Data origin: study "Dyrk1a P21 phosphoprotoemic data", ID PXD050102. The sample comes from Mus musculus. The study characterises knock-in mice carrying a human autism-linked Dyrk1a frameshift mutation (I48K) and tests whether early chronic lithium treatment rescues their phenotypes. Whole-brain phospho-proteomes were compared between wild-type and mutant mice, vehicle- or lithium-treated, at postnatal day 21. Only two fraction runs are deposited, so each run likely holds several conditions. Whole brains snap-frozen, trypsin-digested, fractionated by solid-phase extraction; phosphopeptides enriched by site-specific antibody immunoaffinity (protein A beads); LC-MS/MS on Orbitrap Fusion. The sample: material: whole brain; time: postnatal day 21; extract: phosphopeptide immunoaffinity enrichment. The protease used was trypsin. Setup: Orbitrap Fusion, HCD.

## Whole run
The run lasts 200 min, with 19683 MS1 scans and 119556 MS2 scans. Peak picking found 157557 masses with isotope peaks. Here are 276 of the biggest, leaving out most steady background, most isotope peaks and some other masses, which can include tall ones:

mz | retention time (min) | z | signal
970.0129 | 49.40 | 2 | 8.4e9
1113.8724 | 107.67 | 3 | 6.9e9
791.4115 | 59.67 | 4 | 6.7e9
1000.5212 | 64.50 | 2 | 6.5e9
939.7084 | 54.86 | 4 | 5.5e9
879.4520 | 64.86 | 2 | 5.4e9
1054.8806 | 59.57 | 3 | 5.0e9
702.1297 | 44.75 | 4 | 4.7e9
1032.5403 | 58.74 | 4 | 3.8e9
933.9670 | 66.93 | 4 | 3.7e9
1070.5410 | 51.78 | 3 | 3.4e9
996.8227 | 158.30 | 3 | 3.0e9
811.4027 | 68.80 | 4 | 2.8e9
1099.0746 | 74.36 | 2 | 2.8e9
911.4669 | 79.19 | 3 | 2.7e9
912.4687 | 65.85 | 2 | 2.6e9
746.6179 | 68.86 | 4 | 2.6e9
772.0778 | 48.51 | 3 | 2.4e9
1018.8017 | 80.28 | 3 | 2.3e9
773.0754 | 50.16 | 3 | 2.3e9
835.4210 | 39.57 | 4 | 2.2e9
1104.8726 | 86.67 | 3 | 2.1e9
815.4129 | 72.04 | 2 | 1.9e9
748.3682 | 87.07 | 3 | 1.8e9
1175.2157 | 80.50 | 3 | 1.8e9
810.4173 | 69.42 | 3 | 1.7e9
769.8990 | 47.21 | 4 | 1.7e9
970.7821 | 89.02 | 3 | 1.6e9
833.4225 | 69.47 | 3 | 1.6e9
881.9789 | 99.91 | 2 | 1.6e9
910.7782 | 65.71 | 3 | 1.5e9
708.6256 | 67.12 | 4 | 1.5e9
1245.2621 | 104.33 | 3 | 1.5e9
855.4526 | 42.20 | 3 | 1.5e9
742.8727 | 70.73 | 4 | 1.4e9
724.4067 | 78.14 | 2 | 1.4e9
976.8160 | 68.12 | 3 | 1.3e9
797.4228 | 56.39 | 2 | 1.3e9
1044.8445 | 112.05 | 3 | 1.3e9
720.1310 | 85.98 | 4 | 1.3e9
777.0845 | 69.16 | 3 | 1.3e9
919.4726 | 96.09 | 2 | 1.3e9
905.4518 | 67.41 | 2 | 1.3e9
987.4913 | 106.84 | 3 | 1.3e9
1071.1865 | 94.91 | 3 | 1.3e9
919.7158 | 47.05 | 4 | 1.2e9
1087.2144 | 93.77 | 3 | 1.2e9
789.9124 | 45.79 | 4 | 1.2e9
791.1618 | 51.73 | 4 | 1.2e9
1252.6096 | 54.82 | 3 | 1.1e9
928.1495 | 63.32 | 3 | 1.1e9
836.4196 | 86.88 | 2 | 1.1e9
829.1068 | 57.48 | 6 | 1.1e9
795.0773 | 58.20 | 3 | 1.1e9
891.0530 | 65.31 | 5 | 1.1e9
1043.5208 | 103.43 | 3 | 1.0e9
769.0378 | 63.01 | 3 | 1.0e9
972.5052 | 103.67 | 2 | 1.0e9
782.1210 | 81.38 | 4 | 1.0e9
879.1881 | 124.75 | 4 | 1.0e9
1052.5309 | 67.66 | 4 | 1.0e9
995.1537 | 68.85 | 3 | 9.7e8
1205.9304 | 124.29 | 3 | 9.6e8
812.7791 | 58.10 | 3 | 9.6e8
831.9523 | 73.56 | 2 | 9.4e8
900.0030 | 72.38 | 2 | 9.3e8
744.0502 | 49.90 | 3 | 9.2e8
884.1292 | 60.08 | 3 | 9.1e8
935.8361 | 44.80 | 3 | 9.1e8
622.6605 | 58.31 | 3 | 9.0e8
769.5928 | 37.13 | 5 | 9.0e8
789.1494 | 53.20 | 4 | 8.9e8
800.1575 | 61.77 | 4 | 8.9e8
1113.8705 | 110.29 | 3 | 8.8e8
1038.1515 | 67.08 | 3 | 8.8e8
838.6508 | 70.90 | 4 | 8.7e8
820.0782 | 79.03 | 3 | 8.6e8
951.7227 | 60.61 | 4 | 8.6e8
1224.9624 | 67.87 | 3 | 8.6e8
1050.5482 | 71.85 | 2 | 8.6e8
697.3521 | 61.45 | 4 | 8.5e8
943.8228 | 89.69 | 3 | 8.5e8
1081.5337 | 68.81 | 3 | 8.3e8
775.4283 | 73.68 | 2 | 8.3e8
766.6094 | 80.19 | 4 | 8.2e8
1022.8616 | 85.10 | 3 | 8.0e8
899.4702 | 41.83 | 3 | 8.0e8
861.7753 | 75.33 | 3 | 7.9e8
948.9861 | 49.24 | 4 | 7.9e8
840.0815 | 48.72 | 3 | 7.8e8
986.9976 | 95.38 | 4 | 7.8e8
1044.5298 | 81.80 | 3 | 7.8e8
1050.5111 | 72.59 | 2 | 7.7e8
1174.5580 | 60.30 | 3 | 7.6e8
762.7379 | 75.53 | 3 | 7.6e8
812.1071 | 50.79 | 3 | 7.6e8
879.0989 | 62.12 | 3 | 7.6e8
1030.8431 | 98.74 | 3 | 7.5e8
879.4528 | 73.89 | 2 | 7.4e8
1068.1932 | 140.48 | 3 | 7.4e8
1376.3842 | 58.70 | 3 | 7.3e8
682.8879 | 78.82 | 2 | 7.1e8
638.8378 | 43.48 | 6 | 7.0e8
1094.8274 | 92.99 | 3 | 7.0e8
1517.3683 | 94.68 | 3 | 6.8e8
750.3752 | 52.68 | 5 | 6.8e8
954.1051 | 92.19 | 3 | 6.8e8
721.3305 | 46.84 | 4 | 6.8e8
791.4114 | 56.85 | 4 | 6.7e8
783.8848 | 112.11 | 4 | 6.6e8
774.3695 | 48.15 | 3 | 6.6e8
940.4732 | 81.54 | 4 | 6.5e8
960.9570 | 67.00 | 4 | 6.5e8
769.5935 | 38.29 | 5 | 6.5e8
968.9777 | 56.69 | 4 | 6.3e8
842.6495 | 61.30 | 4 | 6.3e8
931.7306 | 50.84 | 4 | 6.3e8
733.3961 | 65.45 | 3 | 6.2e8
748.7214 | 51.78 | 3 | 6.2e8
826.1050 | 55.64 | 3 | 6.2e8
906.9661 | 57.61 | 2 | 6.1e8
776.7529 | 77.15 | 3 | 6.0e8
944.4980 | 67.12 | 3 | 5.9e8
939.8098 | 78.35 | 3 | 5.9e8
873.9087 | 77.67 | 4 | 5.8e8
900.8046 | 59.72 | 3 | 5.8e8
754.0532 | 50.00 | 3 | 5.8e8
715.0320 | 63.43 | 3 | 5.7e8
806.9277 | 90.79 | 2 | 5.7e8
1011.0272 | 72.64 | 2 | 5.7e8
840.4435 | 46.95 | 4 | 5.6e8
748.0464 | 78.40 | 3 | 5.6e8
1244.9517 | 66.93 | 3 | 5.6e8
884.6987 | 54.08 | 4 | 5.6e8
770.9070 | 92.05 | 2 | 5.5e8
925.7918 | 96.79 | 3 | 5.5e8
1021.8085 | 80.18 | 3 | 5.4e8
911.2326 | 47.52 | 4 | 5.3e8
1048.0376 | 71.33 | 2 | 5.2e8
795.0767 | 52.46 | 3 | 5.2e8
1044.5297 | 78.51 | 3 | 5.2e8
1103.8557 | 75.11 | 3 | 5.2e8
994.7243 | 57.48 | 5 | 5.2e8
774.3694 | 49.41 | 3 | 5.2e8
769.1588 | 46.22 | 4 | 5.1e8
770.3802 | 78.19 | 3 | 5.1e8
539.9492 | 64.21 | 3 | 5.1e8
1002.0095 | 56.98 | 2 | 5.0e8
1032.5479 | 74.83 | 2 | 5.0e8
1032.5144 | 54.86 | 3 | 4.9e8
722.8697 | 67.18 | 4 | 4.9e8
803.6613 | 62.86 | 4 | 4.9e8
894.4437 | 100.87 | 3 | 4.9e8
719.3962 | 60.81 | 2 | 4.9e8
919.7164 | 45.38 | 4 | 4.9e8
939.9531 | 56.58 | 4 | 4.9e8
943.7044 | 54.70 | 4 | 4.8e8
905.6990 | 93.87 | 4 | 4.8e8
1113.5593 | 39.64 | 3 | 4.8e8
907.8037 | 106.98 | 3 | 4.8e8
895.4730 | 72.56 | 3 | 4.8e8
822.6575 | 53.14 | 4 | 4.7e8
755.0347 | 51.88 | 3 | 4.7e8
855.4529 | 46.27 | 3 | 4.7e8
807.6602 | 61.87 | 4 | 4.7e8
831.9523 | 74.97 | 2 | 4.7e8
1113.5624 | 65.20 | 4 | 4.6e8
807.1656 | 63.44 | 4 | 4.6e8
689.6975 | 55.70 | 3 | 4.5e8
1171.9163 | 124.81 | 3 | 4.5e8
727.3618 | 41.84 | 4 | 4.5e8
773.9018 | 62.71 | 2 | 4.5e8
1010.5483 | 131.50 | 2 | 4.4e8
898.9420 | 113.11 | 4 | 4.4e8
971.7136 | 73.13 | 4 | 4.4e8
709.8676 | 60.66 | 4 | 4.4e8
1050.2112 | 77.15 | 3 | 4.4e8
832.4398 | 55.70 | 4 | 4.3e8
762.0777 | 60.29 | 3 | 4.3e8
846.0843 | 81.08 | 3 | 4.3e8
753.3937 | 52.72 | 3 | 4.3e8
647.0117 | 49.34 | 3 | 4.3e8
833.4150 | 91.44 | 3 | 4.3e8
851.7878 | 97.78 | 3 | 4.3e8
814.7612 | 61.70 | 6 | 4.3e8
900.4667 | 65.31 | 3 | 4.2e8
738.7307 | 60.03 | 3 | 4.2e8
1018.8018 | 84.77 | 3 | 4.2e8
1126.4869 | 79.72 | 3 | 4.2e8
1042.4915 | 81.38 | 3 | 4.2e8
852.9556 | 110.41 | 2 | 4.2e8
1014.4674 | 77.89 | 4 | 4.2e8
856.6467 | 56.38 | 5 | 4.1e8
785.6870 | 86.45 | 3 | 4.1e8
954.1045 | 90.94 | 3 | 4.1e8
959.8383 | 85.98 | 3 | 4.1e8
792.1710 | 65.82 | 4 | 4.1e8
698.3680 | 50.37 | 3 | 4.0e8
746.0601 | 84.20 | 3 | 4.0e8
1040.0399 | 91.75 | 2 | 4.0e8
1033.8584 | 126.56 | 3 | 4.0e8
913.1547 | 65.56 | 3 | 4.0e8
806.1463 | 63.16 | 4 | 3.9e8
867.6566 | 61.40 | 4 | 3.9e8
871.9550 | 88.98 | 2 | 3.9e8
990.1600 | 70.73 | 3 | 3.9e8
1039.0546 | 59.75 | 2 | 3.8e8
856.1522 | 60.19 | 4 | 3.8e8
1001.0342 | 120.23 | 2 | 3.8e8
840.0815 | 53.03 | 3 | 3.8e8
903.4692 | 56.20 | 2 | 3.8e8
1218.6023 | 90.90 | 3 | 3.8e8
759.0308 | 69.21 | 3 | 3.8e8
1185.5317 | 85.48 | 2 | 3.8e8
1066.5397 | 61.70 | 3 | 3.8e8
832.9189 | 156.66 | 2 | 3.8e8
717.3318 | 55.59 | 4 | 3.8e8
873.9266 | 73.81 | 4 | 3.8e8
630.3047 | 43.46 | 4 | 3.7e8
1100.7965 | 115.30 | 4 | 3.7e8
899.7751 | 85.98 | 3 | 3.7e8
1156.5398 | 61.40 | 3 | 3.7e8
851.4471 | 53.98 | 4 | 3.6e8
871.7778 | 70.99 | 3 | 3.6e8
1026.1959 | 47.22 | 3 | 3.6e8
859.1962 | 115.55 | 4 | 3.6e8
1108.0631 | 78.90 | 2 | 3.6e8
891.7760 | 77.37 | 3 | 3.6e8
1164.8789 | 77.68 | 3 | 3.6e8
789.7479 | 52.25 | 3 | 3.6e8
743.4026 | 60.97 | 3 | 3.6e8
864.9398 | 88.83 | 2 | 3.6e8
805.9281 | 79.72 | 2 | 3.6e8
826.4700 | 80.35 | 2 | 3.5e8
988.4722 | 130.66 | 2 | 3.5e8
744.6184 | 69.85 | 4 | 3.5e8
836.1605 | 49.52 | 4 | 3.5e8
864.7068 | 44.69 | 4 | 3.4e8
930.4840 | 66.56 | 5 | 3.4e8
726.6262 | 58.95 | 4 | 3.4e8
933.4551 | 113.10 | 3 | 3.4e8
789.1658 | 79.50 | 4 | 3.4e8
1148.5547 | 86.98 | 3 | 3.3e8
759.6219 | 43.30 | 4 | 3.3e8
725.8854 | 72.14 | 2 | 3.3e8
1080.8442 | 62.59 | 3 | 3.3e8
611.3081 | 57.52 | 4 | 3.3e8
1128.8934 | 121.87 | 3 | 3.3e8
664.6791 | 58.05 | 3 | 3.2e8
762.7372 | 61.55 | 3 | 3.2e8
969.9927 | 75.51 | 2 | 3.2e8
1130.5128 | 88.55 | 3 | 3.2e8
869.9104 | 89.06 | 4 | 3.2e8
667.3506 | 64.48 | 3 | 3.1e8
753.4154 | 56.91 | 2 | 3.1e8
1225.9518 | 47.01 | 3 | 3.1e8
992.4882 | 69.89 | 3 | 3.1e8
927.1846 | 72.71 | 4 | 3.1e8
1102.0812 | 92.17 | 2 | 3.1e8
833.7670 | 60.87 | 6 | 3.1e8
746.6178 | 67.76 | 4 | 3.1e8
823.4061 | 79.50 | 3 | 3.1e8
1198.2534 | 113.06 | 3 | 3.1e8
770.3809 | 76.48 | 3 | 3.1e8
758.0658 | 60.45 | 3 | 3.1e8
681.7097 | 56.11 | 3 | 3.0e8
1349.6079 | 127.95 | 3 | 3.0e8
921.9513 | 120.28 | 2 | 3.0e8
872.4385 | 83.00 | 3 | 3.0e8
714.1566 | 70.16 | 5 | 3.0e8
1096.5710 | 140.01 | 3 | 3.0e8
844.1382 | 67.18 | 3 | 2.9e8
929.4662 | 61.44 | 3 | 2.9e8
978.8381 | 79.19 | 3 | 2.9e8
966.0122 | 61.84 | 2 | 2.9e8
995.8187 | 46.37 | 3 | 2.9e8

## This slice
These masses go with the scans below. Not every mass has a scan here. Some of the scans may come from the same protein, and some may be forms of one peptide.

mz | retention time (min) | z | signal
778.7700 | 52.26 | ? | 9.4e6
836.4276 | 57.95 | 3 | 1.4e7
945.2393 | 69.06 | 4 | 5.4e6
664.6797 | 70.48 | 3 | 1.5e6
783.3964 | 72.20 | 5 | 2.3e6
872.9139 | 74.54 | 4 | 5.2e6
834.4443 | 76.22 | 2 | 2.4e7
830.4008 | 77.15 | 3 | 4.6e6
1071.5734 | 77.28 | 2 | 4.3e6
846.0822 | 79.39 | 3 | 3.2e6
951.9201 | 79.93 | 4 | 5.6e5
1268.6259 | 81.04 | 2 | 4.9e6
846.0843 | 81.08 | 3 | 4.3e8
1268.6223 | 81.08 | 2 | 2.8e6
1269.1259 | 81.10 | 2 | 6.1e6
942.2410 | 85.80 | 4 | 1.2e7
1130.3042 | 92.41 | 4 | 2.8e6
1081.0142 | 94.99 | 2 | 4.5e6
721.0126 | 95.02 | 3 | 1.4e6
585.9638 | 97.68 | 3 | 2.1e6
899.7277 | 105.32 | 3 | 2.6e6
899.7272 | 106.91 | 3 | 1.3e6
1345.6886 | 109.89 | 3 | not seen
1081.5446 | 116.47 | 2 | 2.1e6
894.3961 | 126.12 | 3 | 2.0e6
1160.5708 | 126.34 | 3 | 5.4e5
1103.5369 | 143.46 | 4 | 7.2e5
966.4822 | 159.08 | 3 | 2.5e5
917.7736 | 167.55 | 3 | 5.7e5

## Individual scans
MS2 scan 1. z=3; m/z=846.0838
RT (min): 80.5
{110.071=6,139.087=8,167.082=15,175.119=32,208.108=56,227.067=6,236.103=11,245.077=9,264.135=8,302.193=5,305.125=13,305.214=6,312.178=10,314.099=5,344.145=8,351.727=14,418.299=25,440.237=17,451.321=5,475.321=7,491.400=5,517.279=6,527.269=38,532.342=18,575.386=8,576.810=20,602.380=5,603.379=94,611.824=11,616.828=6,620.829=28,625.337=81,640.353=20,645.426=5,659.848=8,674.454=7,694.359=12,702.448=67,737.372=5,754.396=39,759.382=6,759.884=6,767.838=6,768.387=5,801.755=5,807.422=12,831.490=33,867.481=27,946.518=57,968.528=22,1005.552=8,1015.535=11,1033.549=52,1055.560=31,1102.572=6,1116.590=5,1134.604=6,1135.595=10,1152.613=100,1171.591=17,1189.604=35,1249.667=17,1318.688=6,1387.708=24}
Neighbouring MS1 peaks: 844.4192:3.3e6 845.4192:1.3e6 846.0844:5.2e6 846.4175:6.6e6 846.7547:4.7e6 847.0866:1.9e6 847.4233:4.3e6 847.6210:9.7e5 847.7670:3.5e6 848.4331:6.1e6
Proposed peptides:
  [+304.2071]-LGGAVEDSSS[+79.9663]PPSTLNLSGAHR (confidence 99%)
Peaks accounted for: 175.119 y1, 312.178 y2, 440.237 y4, 527.269 y5, 264.135 y5++, 640.353 y6, 754.396 y7, 867.481 y8, 968.528 y9, 1055.560 y10, 1152.613 y11, 576.810 y11++, 1249.667 y12, 625.337 y12++, 418.299 b1, 475.321 b2, 532.342 b3, 603.379 b4, 702.448 b5, 831.490 b6, 946.518 b7, 1033.549 b8, 737.372 y7-NH3, 1134.604 y11-H2O, 1135.595 y11-NH3, 616.828 y12-NH3++, 1318.688 y13-H3PO4, 659.848 y13-H3PO4++, 1015.535 b8-H2O, 1102.572 b9-H2O, 1189.604 b10-H3PO4, 575.386 a4, 674.454 a5, 1005.552 a8, 227.067 ED-H2O internal, 245.077 ED internal, 344.145 VED internal, 110.071 immonium H, 305.214 intact tag

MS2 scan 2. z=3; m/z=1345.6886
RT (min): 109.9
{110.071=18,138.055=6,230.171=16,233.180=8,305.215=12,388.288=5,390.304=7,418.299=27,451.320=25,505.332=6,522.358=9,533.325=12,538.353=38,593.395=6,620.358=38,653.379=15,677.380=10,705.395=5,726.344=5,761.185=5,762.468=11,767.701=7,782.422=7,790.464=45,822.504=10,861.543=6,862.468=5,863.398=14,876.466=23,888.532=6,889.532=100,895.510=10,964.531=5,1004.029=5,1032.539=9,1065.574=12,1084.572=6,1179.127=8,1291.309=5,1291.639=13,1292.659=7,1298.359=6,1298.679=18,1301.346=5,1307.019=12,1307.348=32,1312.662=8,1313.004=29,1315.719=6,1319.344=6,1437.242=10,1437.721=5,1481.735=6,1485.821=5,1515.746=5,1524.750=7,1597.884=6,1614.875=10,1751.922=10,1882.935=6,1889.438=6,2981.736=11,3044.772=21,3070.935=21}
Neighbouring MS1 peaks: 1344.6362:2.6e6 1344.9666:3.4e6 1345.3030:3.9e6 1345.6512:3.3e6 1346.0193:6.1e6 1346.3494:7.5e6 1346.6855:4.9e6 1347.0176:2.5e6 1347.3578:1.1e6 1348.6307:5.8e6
Proposed peptides:
  [+304.2071]-LSDGLVPSQGNIEHPTGGPPVVTAEDTS[+79.9663]LEDSK[+304.2071] (confidence 85%)
  [+304.2071]-LSDGLVPSQGNIEHPTGGPPVVTAEDT[+79.9663]SLEDSK[+304.2071] (confidence 5%)
These differ only in where the modification sits.
Peaks accounted for (top candidate): 451.320 y1, 538.353 y2, 653.379 y3, 782.422 y4, 895.510 y5, 418.299 b1, 505.332 b2, 620.358 b3, 677.380 b4, 790.464 b5, 889.532 b6, 1485.821 b12, 1614.875 b13, 1751.922 b14, 876.466 b14++, 1004.029 b17++, 1032.539 b18++, 1179.127 b21++, 964.531 y6-H3PO4, 1065.574 y7-H3PO4, 1481.735 y11-H3PO4, 1524.750 y27-H3PO4++, 390.304 a1, 762.468 a5, 861.543 a6, 110.071 immonium H, 305.215 intact tag

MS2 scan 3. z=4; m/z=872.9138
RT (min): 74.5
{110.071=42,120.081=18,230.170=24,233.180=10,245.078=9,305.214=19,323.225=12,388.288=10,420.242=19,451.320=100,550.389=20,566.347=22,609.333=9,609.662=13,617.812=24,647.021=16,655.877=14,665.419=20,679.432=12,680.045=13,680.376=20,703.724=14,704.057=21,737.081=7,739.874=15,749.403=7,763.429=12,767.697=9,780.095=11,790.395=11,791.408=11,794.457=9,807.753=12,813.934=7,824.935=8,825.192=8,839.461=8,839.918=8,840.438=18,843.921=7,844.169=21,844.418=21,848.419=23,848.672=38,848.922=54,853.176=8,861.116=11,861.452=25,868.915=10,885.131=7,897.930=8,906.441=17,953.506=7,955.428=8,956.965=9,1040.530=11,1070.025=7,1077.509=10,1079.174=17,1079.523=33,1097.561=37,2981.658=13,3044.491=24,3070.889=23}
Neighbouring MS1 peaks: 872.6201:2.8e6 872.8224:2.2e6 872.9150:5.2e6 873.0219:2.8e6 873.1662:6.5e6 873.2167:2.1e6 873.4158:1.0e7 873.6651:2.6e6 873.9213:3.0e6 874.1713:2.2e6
Proposed peptides:
  [+304.2071]-DSLEK[+304.2071]ESS[+79.9663]DDDTPFHGSNC[+57.0215]LDK[+304.2071] (confidence 60%)
  [+304.2071]-DSLEK[+304.2071]ES[+79.9663]SDDDTPFHGSNC[+57.0215]LDK[+304.2071] (confidence 40%)
These differ only in where the modification sits.
Peaks accounted for (top candidate): 451.320 y1, 566.347 y2, 679.432 y3, 839.461 y4, 953.506 y5, 1040.530 y6, 1097.561 y7, 617.812 y8++, 739.874 y10++, 790.395 y11++, 420.242 b1, 749.403 b4, 655.877 b6++, 955.428 b11++, 906.441 b11-H3PO4++, 956.965 b12-H3PO4++, 848.419 precursor-H3PO4++++, 110.071 immonium H, 120.081 immonium F, 305.214 intact tag, 848.672 precursor-H3PO4++++ isotope, 848.922 precursor-H3PO4++++ 2nd isotope

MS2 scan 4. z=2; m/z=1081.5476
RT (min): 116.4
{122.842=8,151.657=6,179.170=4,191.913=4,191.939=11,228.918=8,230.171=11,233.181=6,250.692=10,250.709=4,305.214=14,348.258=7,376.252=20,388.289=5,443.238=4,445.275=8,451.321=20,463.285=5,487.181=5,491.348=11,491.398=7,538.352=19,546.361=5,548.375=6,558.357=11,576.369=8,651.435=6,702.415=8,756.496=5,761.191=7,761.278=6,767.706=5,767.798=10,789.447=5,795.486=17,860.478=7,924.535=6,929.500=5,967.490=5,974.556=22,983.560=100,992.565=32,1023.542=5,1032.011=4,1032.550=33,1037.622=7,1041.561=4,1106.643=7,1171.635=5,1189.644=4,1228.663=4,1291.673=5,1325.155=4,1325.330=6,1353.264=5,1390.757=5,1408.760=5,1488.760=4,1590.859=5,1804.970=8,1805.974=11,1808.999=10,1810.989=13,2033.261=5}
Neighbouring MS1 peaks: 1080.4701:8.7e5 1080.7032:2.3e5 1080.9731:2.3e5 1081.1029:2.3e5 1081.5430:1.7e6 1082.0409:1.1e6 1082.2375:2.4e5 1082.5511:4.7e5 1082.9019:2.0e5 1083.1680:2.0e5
Proposed peptides:
  [+304.2071]-ASLGS[+79.9663]SAS[+79.9663]LEGSLSK[+304.2071] (confidence 60%)
  [+304.2071]-ASLGSS[+79.9663]AS[+79.9663]LEGSLSK[+304.2071] (confidence 30%)
  another sequence or form (confidence 10%)
These differ only in where the modification sits.
Peaks accounted for (top candidate): 451.321 y1, 538.352 y2, 651.435 y3, 795.486 y5, 924.535 y6, 1037.622 y7, 376.252 b1, 463.285 b2, 576.369 b3, 1106.643 y8-H3PO4, 445.275 b2-H2O, 558.357 b3-H2O, 702.415 b5-H3PO4, 789.447 b6-H3PO4, 860.478 b7-H3PO4, 348.258 a1, 548.375 a3, 1032.550 precursor-H3PO4++, 305.214 intact tag

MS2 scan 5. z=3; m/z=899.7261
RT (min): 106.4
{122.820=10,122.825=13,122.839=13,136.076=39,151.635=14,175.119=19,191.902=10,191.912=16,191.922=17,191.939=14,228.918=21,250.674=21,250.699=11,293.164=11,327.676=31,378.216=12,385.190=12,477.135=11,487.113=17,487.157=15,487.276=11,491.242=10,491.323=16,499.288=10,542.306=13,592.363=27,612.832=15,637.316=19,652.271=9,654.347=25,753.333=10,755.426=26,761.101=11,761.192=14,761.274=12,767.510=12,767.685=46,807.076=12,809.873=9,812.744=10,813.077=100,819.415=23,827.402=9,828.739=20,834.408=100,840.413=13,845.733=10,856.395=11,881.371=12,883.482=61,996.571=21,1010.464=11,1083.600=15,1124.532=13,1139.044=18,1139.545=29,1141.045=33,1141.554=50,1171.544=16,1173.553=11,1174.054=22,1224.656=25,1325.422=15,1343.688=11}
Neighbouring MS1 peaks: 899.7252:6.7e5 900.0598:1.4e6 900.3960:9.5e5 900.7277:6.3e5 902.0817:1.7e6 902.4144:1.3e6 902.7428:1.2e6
Proposed peptides:
  [+304.2071]-LSSYQISMEM[+15.9949]LEDS[+79.9663]S[+79.9663]GRQR (confidence 80%)
  [+304.2071]-LSSYQISM[+15.9949]EMLEDS[+79.9663]S[+79.9663]GRQR (confidence 10%)
These differ only in where the modification sits.
Peaks accounted for (top candidate): 175.119 y1, 592.363 b3, 755.426 b4, 883.482 b5, 996.571 b6, 1083.600 b7, 1343.688 b9, 293.164 y5-H3PO4++, 136.076 immonium Y

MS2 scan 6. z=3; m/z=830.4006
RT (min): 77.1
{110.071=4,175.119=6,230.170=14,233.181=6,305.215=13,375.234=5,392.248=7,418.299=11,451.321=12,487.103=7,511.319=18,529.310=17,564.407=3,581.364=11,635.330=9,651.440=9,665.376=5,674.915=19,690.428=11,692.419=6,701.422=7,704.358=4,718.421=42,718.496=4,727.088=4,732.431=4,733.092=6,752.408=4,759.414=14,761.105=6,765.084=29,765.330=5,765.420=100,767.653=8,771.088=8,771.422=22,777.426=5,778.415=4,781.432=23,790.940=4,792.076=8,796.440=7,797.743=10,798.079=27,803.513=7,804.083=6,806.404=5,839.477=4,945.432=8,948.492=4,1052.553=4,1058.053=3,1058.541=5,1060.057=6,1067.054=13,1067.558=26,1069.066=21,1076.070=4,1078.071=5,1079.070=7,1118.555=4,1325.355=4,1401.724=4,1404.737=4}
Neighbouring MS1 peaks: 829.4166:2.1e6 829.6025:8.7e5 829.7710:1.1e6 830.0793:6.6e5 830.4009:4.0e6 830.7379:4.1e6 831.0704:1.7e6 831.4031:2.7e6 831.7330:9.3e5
Proposed peptides:
  [+304.2071]-SQDS[+79.9663]GS[+79.9663]DNRINTVSLK[+304.2071] (confidence 85%)
  another sequence or form (confidence 15%)
Peaks accounted for: 451.321 y1, 564.407 y2, 651.440 y3, 674.915 y9++, 732.431 y10++, 392.248 b1, 635.330 b3, 704.358 b4-H3PO4, 797.743 precursor-H3PO4+++, 305.215 intact tag

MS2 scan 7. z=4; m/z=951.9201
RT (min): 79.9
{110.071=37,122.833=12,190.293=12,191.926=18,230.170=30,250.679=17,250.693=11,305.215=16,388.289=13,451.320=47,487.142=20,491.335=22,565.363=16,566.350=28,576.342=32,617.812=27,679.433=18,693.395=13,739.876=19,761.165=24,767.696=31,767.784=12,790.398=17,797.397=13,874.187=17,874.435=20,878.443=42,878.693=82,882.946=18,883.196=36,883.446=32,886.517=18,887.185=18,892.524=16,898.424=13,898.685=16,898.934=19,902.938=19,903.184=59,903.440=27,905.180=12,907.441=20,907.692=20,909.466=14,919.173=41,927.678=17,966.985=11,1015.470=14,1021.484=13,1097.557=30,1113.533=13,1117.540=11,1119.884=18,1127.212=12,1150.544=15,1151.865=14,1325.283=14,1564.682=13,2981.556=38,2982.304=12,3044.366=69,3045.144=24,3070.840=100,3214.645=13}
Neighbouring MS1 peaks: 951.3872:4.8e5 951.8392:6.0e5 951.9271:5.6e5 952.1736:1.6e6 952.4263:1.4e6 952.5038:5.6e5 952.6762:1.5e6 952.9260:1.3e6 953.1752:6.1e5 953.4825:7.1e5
Proposed peptides:
  [+304.2071]-RDSLEK[+304.2071]ES[+79.9663]S[+79.9663]DDDT[+79.9663]PFHGSNC[+57.0215]LDK[+304.2071] (confidence 30%)
  [+304.2071]-RDS[+79.9663]LEK[+304.2071]ES[+79.9663]S[+79.9663]DDDTPFHGSNC[+57.0215]LDK[+304.2071] (confidence 20%)
  [+304.2071]-RDS[+79.9663]LEK[+304.2071]ESS[+79.9663]DDDT[+79.9663]PFHGSNC[+57.0215]LDK[+304.2071] (confidence 20%)
  [+304.2071]-RDS[+79.9663]LEK[+304.2071]ES[+79.9663]SDDDT[+79.9663]PFHGSNC[+57.0215]LDK[+304.2071] (confidence 15%)
  another sequence or form (confidence 15%)
These differ only in where the modification sits.
Peaks accounted for (top candidate): 451.320 y1, 566.350 y2, 679.433 y3, 1097.557 y7, 617.812 y8++, 739.876 y10++, 576.342 b2, 110.071 immonium H, 305.215 intact tag

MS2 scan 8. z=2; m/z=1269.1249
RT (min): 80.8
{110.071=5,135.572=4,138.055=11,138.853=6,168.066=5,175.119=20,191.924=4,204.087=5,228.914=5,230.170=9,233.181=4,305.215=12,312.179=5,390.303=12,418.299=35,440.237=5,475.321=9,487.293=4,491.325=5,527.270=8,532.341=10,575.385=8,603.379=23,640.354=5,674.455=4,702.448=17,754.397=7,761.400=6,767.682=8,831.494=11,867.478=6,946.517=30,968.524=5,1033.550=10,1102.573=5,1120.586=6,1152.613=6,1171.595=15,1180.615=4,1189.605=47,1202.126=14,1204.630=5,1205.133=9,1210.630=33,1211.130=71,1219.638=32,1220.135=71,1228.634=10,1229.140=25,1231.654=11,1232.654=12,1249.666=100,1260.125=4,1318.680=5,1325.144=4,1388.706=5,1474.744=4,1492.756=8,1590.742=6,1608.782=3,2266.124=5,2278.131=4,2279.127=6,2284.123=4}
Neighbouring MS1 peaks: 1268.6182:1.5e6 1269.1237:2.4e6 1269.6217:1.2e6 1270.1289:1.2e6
Proposed peptides:
  [+304.2071]-LGGAVEDSSS[+79.9663]PPSTLNLSGAHR via the M+1 peak (confidence 99%)
Peaks accounted for: 175.119 y1, 312.179 y2, 440.237 y4, 527.270 y5, 640.354 y6, 754.397 y7, 867.478 y8, 968.524 y9, 1152.613 y11, 1249.666 y12, 1590.742 y15, 418.299 b1, 475.321 b2, 532.341 b3, 603.379 b4, 702.448 b5, 831.494 b6, 946.517 b7, 1033.550 b8, 1120.586 b9, 1231.654 y12-H2O, 1318.680 y13-H3PO4, 1492.756 y15-H3PO4, 1102.573 b9-H2O, 1189.605 b10-H3PO4, 390.303 a1, 575.385 a4, 674.455 a5, 1219.638 precursor-H3PO4++, 110.071 immonium H, 305.215 intact tag, 1220.135 precursor-H3PO4++ isotope, 1232.654 y12-H2O isotope

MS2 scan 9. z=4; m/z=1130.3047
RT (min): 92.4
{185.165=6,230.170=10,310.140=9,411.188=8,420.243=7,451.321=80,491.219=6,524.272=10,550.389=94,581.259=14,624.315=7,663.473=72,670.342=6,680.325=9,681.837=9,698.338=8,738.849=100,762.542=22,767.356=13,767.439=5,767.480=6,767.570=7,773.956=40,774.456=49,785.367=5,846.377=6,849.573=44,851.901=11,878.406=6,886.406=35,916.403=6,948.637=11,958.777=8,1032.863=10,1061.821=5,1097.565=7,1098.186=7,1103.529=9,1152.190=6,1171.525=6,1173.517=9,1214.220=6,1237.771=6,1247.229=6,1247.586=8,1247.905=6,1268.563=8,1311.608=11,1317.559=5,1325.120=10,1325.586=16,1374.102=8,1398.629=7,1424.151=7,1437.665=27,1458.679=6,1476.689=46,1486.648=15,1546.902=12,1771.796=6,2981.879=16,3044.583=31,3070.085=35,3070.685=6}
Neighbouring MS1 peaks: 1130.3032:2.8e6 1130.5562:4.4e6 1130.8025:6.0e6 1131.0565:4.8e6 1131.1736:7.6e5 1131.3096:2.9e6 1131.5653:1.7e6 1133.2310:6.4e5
Proposed peptides:
  [+304.2071]-DREEAAAAENDPES[+79.9663]PAEASDHGLPQPPDTSTVSVIVK[+304.2071] (confidence 90%)
Peaks accounted for: 451.321 y1, 550.389 y2, 663.473 y3, 762.542 y4, 849.573 y5, 948.637 y6, 1237.771 y9, 1546.902 y12, 773.956 y12++, 420.243 b1, 524.272 b7++, 624.315 b9++, 1476.689 b11, 738.849 b11++, 851.901 b13++, 1317.559 b22++, 1374.102 b23++, 916.403 b23+++, 1486.648 b25++, 1458.679 b11-H2O, 1771.796 b14-H3PO4, 886.406 b14-H3PO4++, 1171.525 b20-H3PO4++, 1268.563 b22-H3PO4++, 1437.665 b25-H3PO4++, 310.140 PPD internal, 411.188 PPDT internal, 774.456 y12++ isotope

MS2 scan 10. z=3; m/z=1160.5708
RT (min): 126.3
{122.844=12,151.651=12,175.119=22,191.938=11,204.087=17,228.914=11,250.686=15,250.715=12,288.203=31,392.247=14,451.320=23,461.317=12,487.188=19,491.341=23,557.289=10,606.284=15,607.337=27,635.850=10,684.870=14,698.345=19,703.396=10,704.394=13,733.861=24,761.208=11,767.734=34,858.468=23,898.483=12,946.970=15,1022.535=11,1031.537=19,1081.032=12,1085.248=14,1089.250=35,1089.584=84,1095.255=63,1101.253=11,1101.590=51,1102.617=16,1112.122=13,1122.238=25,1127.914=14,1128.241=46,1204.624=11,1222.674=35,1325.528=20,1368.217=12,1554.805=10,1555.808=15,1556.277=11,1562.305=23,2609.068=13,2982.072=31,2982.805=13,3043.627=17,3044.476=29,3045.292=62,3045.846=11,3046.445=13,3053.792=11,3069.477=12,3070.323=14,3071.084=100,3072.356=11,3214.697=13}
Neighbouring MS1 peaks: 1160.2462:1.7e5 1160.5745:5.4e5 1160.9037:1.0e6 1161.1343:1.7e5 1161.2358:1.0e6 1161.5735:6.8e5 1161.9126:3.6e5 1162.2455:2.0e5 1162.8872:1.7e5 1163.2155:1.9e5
Proposed peptides:
  [+304.2071]-STGGPPGPGPLPGPQGLSS[+79.9663]SSGS[+79.9663]RELLGAELR (confidence 5%)
  [+304.2071]-STGGPPGPGPLPGPQGLS[+79.9663]SSSGS[+79.9663]RELLGAELR (confidence 5%)
  [+304.2071]-STGGPPGPGPLPGPQGLSSS[+79.9663]SGS[+79.9663]RELLGAELR (confidence 5%)
  [+304.2071]-STGGPPGPGPLPGPQGLSSSS[+79.9663]GS[+79.9663]RELLGAELR (confidence 5%)
  another sequence or form (confidence 80%)
These differ only in where the modification sits.
Peaks accounted for (top candidate): 175.119 y1, 288.203 y2, 392.247 b1, 607.337 b4, 704.394 b5, 858.468 b7, 1222.674 b11, 3046.445 b29-NH3, 1127.914 precursor-H3PO4+++, 1128.241 precursor-H3PO4+++ isotope

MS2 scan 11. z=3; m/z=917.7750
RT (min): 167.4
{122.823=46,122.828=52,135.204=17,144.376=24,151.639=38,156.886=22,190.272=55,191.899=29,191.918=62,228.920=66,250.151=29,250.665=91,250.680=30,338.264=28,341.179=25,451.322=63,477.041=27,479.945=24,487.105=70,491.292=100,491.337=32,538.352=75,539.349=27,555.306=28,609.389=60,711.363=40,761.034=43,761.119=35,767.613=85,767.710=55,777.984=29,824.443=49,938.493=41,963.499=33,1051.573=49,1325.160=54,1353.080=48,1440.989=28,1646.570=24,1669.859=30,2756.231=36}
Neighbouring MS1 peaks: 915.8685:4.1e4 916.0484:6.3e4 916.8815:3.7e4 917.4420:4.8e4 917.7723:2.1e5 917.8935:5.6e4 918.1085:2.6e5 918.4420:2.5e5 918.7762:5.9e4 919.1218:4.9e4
Proposed peptides:
  [+304.2071]-DFSGIGGLGELLES[+79.9663]S[+79.9663]SEASK[+304.2071] (confidence 35%)
  [+304.2071]-DFSGIGGLGELLES[+79.9663]SS[+79.9663]EASK[+304.2071] (confidence 30%)
  [+304.2071]-DFSGIGGLGELLESS[+79.9663]S[+79.9663]EASK[+304.2071] (confidence 20%)
These differ only in where the modification sits.
Peaks accounted for (top candidate): 451.322 y1, 538.352 y2, 609.389 y3, 711.363 b4, 824.443 b5, 938.493 b7, 1051.573 b8

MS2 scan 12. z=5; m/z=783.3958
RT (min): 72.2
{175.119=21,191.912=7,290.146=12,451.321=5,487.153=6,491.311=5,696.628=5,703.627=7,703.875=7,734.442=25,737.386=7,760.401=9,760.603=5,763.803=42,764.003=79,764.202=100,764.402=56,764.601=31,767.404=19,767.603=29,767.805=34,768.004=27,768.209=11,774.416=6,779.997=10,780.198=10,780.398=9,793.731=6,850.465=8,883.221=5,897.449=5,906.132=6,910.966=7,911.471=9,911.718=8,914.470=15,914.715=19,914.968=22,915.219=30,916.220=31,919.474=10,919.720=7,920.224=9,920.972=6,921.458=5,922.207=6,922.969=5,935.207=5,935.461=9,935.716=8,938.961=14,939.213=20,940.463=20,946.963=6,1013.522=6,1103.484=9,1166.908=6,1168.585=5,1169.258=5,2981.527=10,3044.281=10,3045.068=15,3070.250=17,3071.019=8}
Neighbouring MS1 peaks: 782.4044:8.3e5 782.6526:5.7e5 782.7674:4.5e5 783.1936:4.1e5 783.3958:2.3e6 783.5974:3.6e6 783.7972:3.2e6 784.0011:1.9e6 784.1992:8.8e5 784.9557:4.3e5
Proposed peptides:
  [+304.2071]-ESTRPPQPEFLLPRS[+79.9663]EEK[+304.2071]PETVEEEDR (confidence 25%)
  [+304.2071]-ES[+79.9663]TRPPQPEFLLPRSEEK[+304.2071]PETVEEEDR (confidence 25%)
  [+304.2071]-EST[+79.9663]RPPQPEFLLPRSEEK[+304.2071]PETVEEEDR (confidence 10%)
  another sequence or form (confidence 40%)
These differ only in where the modification sits.
Peaks accounted for (top candidate): 175.119 y1, 290.146 y2, 1103.484 y9, 737.386 b10++, 850.465 b12++, 763.803 precursor-H3PO4^5, 779.997 precursor-NH3^5, 764.003 precursor-H3PO4^5 isotope, 764.202 precursor-H3PO4^5 2nd isotope, 764.402 precursor-H3PO4^5 3rd isotope, 780.198 precursor-NH3^5 isotope, 780.398 precursor-NH3^5 2nd isotope

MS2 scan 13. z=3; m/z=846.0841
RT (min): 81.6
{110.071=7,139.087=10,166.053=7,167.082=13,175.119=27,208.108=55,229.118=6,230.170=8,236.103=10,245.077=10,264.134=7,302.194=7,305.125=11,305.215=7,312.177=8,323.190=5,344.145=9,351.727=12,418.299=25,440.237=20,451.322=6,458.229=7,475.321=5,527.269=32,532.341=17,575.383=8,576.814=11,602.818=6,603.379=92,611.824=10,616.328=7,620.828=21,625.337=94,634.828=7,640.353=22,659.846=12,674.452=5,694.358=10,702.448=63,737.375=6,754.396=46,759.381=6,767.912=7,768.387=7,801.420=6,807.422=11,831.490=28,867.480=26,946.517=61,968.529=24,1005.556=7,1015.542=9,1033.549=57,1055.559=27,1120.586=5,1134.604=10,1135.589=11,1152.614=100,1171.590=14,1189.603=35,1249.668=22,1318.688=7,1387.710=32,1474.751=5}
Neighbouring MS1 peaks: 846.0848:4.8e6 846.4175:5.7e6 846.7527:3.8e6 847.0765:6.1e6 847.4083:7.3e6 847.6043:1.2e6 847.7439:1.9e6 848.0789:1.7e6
Same precursor as scan 1. Shared peaks include that scan's y7, y8, y9, y10, y11, y11++, y12 and y12++.
Proposed peptides:
  [+304.2071]-LGGAVEDSSS[+79.9663]PPSTLNLSGAHR (confidence 99%)
Peaks accounted for: 175.119 y1, 312.177 y2, 440.237 y4, 527.269 y5, 264.134 y5++, 640.353 y6, 754.396 y7, 867.480 y8, 968.529 y9, 1055.559 y10, 1152.614 y11, 576.814 y11++, 1249.668 y12, 625.337 y12++, 418.299 b1, 475.321 b2, 532.341 b3, 603.379 b4, 702.448 b5, 831.490 b6, 946.517 b7, 1033.549 b8, 1120.586 b9, 737.375 y7-NH3, 1134.604 y11-H2O, 1135.589 y11-NH3, 616.328 y12-H2O++, 1318.688 y13-H3PO4, 659.846 y13-H3PO4++, 1015.542 b8-H2O, 1189.603 b10-H3PO4, 575.383 a4, 674.452 a5, 1005.556 a8, 229.118 VE internal, 245.077 ED internal, 344.145 VED internal, 110.071 immonium H, 305.215 intact tag

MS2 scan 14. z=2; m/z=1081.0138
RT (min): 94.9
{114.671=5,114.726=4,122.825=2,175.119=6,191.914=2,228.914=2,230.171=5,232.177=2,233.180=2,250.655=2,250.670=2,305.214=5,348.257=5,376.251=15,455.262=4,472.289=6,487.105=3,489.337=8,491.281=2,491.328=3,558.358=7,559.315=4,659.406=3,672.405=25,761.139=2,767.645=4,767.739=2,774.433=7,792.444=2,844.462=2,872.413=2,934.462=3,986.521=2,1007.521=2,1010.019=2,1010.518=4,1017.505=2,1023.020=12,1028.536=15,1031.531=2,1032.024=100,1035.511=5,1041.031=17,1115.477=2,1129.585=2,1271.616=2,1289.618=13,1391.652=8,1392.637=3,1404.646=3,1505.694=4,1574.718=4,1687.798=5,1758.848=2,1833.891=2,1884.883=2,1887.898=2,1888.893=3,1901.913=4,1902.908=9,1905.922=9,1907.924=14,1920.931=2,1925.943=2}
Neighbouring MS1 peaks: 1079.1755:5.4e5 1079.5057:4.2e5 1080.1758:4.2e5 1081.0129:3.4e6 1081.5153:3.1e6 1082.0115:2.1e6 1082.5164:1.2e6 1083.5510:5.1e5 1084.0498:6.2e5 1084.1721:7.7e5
Proposed peptides:
  [+304.2071]-ALS[+79.9663]TDC[+57.0215]TPSGDLSPLSR (confidence 99%)
Peaks accounted for: 175.119 y1, 472.289 y4, 559.315 y5, 672.405 y6, 844.462 y8, 1028.536 y10, 1129.585 y11, 1289.618 y12, 1404.646 y13, 1505.694 y14, 376.251 b1, 489.337 b2, 872.413 b5, 455.262 y4-NH3, 1010.518 y10-H2O, 1271.616 y12-H2O, 1574.718 y15-H3PO4, 1687.798 y16-H3PO4, 558.358 b3-H3PO4, 659.406 b4-H3PO4, 774.433 b5-H3PO4, 934.462 b6-H3PO4, 1035.511 b7-H3PO4, 1115.477 b7-H2O, 1391.652 b11-H3PO4, 348.257 a1, 1032.024 precursor-H3PO4++, 305.214 intact tag

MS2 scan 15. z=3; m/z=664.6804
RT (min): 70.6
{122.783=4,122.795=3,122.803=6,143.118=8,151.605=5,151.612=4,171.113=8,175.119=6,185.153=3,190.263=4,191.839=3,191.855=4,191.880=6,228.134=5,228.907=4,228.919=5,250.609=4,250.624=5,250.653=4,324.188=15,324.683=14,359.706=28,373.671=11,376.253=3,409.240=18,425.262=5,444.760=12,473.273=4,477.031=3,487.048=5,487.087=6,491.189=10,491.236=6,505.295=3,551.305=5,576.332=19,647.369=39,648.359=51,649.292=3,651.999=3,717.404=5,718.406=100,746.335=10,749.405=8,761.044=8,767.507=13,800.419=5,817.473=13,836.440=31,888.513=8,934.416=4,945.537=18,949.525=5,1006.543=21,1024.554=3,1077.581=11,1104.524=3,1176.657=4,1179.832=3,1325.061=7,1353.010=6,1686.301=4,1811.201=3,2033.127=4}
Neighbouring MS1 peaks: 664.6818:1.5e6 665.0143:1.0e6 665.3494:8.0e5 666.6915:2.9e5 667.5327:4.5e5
Proposed peptides:
  [+304.2071]-AEAAAVAGLSTPGS[+79.9663]LHR (confidence 99%)
Peaks accounted for: 175.119 y1, 425.262 y3, 746.335 y6, 373.671 y6++, 934.416 y8, 1104.524 y10, 376.253 b1, 505.295 b2, 576.332 b3, 647.369 b4, 718.406 b5, 817.473 b6, 888.513 b7, 945.537 b8, 551.305 y5-H3PO4, 648.359 y6-H3PO4, 324.683 y6-H3PO4++, 749.405 y7-H3PO4, 836.440 y8-H3PO4, 949.525 y9-H3PO4, 1006.543 y10-H3PO4, 1077.581 y11-H3PO4, 1176.657 y12-H3PO4, 143.118 AV-CO internal, 171.113 AV internal, 228.134 VAG internal

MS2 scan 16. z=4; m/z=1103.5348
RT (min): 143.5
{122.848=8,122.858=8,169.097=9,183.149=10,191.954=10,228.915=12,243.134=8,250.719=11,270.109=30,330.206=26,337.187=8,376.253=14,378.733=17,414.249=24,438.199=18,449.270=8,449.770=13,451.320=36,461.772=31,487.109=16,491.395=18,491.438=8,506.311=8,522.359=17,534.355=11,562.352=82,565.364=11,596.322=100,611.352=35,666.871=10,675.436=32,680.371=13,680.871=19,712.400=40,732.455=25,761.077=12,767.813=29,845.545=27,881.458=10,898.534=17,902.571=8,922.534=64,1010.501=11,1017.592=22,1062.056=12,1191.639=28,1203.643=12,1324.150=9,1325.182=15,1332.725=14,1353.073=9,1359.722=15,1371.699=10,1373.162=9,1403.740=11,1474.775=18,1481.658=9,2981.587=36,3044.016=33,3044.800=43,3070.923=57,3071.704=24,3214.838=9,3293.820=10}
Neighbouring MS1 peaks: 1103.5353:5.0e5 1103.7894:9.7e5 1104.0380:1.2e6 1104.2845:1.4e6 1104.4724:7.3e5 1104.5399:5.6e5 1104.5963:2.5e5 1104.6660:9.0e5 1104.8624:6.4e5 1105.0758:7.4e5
Proposed peptides:
  [+304.2071]-ASVLGLGDGEEAAPPLRS[+79.9663]DPEGGDS[+79.9663]PLPAPGDPLTC[+57.0215]K[+304.2071] (confidence 90%)
Peaks accounted for: 451.320 y1, 611.352 y2, 712.400 y3, 922.534 y5, 461.772 y5++, 1191.639 y8, 596.322 y8++, 1359.722 y10, 680.371 y10++, 376.253 b1, 562.352 b3, 675.436 b4, 732.455 b5, 845.545 b6, 902.571 b7, 1017.592 b8, 1203.643 b10, 1403.740 b12, 1474.775 b13, 534.355 a3, 169.097 AP internal, 270.109 PGD internal, 337.187 AAPP internal, 438.199 PAPGD internal, 680.871 y10++ isotope

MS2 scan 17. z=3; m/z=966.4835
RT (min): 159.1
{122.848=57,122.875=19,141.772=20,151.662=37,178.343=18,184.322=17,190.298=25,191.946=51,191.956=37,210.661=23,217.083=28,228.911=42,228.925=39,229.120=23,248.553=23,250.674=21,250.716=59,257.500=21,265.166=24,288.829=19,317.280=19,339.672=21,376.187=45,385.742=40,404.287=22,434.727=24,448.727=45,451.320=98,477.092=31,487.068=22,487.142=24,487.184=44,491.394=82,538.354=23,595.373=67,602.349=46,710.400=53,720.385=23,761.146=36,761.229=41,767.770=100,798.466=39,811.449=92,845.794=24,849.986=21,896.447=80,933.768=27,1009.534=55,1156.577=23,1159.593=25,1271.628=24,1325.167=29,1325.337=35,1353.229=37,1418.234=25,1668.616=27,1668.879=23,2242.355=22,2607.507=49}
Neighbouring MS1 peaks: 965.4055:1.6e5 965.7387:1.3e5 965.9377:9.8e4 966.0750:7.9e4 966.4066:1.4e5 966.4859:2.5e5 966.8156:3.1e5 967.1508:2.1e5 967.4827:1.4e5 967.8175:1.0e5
Proposed peptides:
  [+304.2071]-VES[+79.9663]PVIFDLEDLDTETDGSK[+304.2071] (confidence 99%)
Peaks accounted for: 451.320 y1, 538.354 y2, 595.373 y3, 710.400 y4, 811.449 y5, 404.287 b1, 896.447 b5, 1009.534 b6, 1271.628 b8, 602.349 b3-H3PO4, 798.466 b5-H3PO4, 376.187 IFD internal

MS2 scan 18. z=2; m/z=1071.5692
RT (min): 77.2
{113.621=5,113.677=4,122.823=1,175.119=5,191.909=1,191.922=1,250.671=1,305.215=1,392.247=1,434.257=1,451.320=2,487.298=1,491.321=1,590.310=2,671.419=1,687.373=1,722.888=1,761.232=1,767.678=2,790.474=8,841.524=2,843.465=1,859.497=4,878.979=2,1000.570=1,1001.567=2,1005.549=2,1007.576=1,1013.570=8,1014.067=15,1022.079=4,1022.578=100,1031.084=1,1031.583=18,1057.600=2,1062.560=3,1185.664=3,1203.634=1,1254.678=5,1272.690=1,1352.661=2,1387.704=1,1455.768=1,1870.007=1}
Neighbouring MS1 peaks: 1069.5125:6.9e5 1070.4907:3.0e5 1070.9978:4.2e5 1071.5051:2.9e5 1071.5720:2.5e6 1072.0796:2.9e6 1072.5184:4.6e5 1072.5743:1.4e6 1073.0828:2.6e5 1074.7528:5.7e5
Proposed peptides:
  [+304.2071]-LRTDS[+79.9663]QSEAVAIQAIR (confidence 98%)
Peaks accounted for: 175.119 y1, 487.298 y4, 671.419 y6, 841.524 y8, 1057.600 y10, 1185.664 y11, 1352.661 y12, 790.474 b4, 1254.678 y12-H3PO4, 859.497 b5-H3PO4, 1203.634 b8-H3PO4, 687.373 b10-H3PO4++, 722.888 b11-H3PO4++, 843.465 b13-H3PO4++, 878.979 b14-H3PO4++, 1022.578 precursor-H3PO4++, 1062.560 precursor-H2O++, 305.215 intact tag

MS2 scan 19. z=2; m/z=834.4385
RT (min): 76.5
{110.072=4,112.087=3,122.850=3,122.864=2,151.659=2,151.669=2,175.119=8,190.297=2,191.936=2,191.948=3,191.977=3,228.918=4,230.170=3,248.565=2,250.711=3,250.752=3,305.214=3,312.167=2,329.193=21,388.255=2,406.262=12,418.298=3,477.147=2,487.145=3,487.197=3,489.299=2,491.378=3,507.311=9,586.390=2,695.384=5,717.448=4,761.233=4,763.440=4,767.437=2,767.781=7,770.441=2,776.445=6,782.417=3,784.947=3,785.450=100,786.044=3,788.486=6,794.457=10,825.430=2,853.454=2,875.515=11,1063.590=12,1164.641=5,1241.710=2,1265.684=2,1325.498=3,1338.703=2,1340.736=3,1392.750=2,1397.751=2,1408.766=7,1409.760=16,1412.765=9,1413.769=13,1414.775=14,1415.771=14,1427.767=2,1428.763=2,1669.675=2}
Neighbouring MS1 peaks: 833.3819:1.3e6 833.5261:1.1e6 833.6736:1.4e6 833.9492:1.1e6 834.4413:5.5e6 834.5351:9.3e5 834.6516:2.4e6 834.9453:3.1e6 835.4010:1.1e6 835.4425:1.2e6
Proposed peptides:
  [+304.2071]-TTPLASPSLS[+79.9663]PGR (confidence 85%)
  [+304.2071]-TTPLASPS[+79.9663]LSPGR (confidence 15%)
These differ only in where the modification sits.
Peaks accounted for (top candidate): 175.119 y1, 329.193 y3, 406.262 b1, 507.311 b2, 717.448 b4, 788.486 b5, 875.515 b6, 312.167 y3-NH3, 695.384 y7-H3PO4, 782.417 y8-H3PO4, 853.454 y9-H3PO4, 1063.590 y11-H3PO4, 1164.641 y12-H3PO4, 489.299 b2-H2O, 1241.710 b10-H3PO4, 785.450 precursor-H3PO4++, 825.430 precursor-H2O++, 112.087 immonium R-NH3, 305.214 intact tag

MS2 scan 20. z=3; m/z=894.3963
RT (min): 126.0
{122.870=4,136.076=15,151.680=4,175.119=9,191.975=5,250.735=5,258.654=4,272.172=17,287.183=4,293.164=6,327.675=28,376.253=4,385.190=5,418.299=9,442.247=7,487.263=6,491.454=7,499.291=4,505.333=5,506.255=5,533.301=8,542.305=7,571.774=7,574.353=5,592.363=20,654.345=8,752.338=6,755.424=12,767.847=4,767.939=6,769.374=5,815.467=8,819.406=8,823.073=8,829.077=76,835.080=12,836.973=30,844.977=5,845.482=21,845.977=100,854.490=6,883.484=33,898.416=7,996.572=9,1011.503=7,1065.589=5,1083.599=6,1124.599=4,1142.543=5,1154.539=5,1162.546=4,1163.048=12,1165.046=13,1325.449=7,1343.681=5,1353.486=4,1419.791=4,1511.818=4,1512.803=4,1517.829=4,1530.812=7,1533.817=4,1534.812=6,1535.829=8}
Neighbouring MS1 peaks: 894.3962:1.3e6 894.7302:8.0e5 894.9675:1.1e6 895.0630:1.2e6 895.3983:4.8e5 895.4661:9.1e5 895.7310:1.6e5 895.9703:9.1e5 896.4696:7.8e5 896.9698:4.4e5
Proposed peptides:
  [+304.2071]-LSSYQISMEMLEDS[+79.9663]S[+79.9663]GRQR (confidence 98%)
Peaks accounted for: 175.119 y1, 258.654 y4++, 418.299 b1, 505.333 b2, 592.363 b3, 755.424 b4, 883.484 b5, 996.572 b6, 1083.599 b7, 1343.681 b9, 442.247 y3-NH3, 293.164 y5-H3PO4++, 574.353 b3-H2O, 1065.589 b7-H2O, 136.076 immonium Y

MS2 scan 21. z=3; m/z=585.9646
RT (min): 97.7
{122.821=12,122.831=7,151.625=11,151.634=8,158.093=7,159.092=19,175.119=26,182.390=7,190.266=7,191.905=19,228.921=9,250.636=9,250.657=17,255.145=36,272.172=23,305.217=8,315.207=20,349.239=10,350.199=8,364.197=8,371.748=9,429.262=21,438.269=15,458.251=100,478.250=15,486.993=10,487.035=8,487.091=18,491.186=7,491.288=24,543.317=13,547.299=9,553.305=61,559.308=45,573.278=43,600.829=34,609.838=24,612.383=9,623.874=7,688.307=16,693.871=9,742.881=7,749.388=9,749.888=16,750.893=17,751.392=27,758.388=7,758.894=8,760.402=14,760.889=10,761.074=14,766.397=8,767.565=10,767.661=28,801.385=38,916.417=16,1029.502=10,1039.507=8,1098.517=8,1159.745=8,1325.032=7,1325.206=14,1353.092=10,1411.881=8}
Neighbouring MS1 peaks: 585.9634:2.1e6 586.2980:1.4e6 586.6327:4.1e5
Proposed peptides:
  [+304.2071]-VRS[+79.9663]LDLDDWPR (confidence 99%)
Peaks accounted for: 175.119 y1, 272.172 y2, 458.251 y3, 573.278 y4, 688.307 y5, 801.385 y6, 916.417 y7, 1029.502 y8, 364.197 b3++, 478.250 b5++, 158.093 y1-NH3, 255.145 y2-NH3, 1098.517 y9-H3PO4, 315.207 b3-H3PO4++, 371.748 b4-H3PO4++, 429.262 b5-H3PO4++, 543.317 b7-H3PO4++, 600.829 b8-H3PO4++, 693.871 b9-H3PO4++, 553.305 precursor-H3PO4+++, 159.092 immonium W, 305.217 intact tag

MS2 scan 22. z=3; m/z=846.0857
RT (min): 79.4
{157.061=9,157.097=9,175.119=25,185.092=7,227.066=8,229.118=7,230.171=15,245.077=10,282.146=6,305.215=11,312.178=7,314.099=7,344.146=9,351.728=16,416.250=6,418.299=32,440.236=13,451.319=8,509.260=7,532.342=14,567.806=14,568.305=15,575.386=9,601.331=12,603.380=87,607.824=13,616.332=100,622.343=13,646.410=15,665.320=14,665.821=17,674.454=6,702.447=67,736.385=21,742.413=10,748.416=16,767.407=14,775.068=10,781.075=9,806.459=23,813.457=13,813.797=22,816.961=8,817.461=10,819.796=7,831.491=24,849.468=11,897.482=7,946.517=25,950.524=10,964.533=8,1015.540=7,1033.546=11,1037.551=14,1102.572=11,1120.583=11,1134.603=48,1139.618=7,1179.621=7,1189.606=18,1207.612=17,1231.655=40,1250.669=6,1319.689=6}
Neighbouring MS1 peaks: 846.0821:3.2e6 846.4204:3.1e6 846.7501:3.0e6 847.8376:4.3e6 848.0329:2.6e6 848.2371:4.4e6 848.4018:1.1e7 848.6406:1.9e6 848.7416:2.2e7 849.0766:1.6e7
Same precursor as scan 13, but 2 min earlier. A modification may sit on another residue here, which would move the fragments between the two sites. The peaks in common include that scan's b5, b6, b7, b8, b9, y1, y2 and y4.
Proposed peptides:
  [+304.2071]-LGGAVEDSSSPPSTLNLS[+79.9663]GAHR (confidence 99%)
Peaks accounted for: 175.119 y1, 312.178 y2, 440.236 y4, 665.320 y12++, 418.299 b1, 532.342 b3, 603.380 b4, 702.447 b5, 831.491 b6, 946.517 b7, 1033.546 b8, 1120.583 b9, 1207.612 b10, 509.260 y5-H3PO4, 622.343 y6-H3PO4, 736.385 y7-H3PO4, 849.468 y8-H3PO4, 950.524 y9-H3PO4, 1037.551 y10-H3PO4, 1134.603 y11-H3PO4, 567.806 y11-H3PO4++, 1231.655 y12-H3PO4, 616.332 y12-H3PO4++, 1015.540 b8-H2O, 1102.572 b9-H2O, 1189.606 b10-H2O, 575.386 a4, 674.454 a5, 1179.621 a10, 157.097 SP-CO internal, 185.092 SP internal, 227.066 ED-H2O internal, 229.118 VE internal, 245.077 ED internal, 282.146 SPP internal, 344.146 VED internal, 305.215 intact tag, 568.305 y11-H3PO4++ isotope, 665.821 y12++ isotope

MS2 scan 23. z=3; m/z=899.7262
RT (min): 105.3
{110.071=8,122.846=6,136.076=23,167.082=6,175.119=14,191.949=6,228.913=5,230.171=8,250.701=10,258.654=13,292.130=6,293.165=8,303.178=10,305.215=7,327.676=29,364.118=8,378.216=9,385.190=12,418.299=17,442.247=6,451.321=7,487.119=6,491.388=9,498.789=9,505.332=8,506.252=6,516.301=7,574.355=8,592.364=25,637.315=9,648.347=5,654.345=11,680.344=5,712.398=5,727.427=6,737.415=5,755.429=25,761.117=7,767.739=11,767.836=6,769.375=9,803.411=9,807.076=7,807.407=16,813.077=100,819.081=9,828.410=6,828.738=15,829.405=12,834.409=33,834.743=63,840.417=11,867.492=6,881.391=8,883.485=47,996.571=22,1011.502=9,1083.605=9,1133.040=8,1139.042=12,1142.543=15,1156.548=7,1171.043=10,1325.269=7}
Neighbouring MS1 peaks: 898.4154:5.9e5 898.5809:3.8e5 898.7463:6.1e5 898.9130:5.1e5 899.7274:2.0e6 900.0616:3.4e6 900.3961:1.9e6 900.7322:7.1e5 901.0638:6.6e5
Compared with scan 20, the neutral mass is about 15.99 Da heavier. The peaks in common include that scan's b2, b3, b4, b5, b6, b7, y1 and y4++.
Proposed peptides:
  [+304.2071]-LSSYQISM[+15.9949]EMLEDS[+79.9663]S[+79.9663]GRQR (confidence 80%)
  [+304.2071]-LSSYQISMEM[+15.9949]LEDS[+79.9663]S[+79.9663]GRQR (confidence 20%)
These differ only in where the modification sits.
Peaks accounted for (top candidate): 175.119 y1, 303.178 y2, 516.301 y4, 258.654 y4++, 418.299 b1, 505.332 b2, 592.364 b3, 755.429 b4, 883.485 b5, 996.571 b6, 1083.605 b7, 293.165 y5-H3PO4++, 574.355 b3-H2O, 737.415 b4-H2O, 364.118 SM[+15.9949]E internal, 136.076 immonium Y, 305.215 intact tag

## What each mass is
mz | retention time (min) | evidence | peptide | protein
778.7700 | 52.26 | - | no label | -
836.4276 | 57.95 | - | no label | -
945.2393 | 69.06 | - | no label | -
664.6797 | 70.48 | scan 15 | [+304.2071]-AEAAAVAGLSTPGS[+79.9663]LHR | Agap2
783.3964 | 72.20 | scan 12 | [+304.2071]-ESTRPPQPEFLLPRS[+79.9663]EEK[+304.2071]PETVEEEDR (only a guess) | Atcay, if the peptide is right
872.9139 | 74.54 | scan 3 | [+304.2071]-DSLEK[+304.2071]ESS[+79.9663]DDDTPFHGSNC[+57.0215]LDK[+304.2071] (site uncertain) | Dennd4a
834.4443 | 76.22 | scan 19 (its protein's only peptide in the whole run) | [+304.2071]-TTPLASPSLS[+79.9663]PGR (site uncertain) | Ahctf1 (rests on one peptide)
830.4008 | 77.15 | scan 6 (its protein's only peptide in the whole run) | [+304.2071]-SQDS[+79.9663]GS[+79.9663]DNRINTVSLK[+304.2071] | Clock (rests on one peptide)
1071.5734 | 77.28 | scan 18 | [+304.2071]-LRTDS[+79.9663]QSEAVAIQAIR | Agap2
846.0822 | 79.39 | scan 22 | [+304.2071]-LGGAVEDSSSPPSTLNLS[+79.9663]GAHR | Atcay
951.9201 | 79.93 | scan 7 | [+304.2071]-RDSLEK[+304.2071]ES[+79.9663]S[+79.9663]DDDT[+79.9663]PFHGSNC[+57.0215]LDK[+304.2071] (only a guess) | Dennd4a, if the peptide is right
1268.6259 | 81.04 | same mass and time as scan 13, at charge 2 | [+304.2071]-LGGAVEDSSS[+79.9663]PPSTLNLSGAHR | Atcay
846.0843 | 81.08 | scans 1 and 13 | [+304.2071]-LGGAVEDSSS[+79.9663]PPSTLNLSGAHR | Atcay
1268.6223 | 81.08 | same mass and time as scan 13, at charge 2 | [+304.2071]-LGGAVEDSSS[+79.9663]PPSTLNLSGAHR | Atcay
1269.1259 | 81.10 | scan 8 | [+304.2071]-LGGAVEDSSS[+79.9663]PPSTLNLSGAHR via the M+1 peak | Atcay
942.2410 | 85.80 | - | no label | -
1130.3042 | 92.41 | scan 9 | [+304.2071]-DREEAAAAENDPES[+79.9663]PAEASDHGLPQPPDTSTVSVIVK[+304.2071] | Znf687
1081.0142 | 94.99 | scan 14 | [+304.2071]-ALS[+79.9663]TDC[+57.0215]TPSGDLSPLSR | Agap2
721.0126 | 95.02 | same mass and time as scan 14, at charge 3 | [+304.2071]-ALS[+79.9663]TDC[+57.0215]TPSGDLSPLSR | Agap2
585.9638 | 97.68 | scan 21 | [+304.2071]-VRS[+79.9663]LDLDDWPR | Agap2
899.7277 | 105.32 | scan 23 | [+304.2071]-LSSYQISM[+15.9949]EMLEDS[+79.9663]S[+79.9663]GRQR (site uncertain) | Scn3a
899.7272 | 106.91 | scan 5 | [+304.2071]-LSSYQISMEM[+15.9949]LEDS[+79.9663]S[+79.9663]GRQR (site uncertain) | Scn3a
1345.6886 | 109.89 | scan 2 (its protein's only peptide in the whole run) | [+304.2071]-LSDGLVPSQGNIEHPTGGPPVVTAEDTS[+79.9663]LEDSK[+304.2071] (site uncertain) | Ank3 (rests on one peptide)
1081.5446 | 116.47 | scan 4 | [+304.2071]-ASLGS[+79.9663]SAS[+79.9663]LEGSLSK[+304.2071] (site uncertain) | Dennd4a
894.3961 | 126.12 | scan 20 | [+304.2071]-LSSYQISMEMLEDS[+79.9663]S[+79.9663]GRQR | Scn3a
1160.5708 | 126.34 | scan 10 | [+304.2071]-STGGPPGPGPLPGPQGLSS[+79.9663]SSGS[+79.9663]RELLGAELR (only a guess) | Agap2, if the peptide is right
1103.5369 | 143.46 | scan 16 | [+304.2071]-ASVLGLGDGEEAAPPLRS[+79.9663]DPEGGDS[+79.9663]PLPAPGDPLTC[+57.0215]K[+304.2071] | Znf687
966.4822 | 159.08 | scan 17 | [+304.2071]-VES[+79.9663]PVIFDLEDLDTETDGSK[+304.2071] | Dennd4a
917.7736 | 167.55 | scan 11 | [+304.2071]-DFSGIGGLGELLES[+79.9663]S[+79.9663]SEASK[+304.2071] (site uncertain) | Scn3a

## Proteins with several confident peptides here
- Scans 3, 4 and 17: 3 peptides of DENN domain containing 4A (Dennd4a, E9Q8V6). These scans cover residues 1093-1134 and 1404-1418 of its 1869 residues. Scan 7 may belong here too.
- Scans 5, 11, 20 and 23: 2 peptides of Sodium channel protein type 3 subunit alpha (Scn3a, A2ASI5). These scans cover residues 471-490 and 637-655 of its 1947 residues.
- Scans 9 and 16: 2 peptides of Zinc finger protein 687 (Znf687, Q9D2D7). These scans cover residues 53-89 and 1167-1203 of its 1237 residues.
- Scans 14, 15, 18 and 21: 4 peptides of Arf-GAP with GTPase, ANK repeat and PH domain-containing protein 2 (Agap2, Q3UHD9). These scans cover residues 619-635, 800-816, 917-932 and 977-987 of its 1186 residues. Scan 10 may belong here too.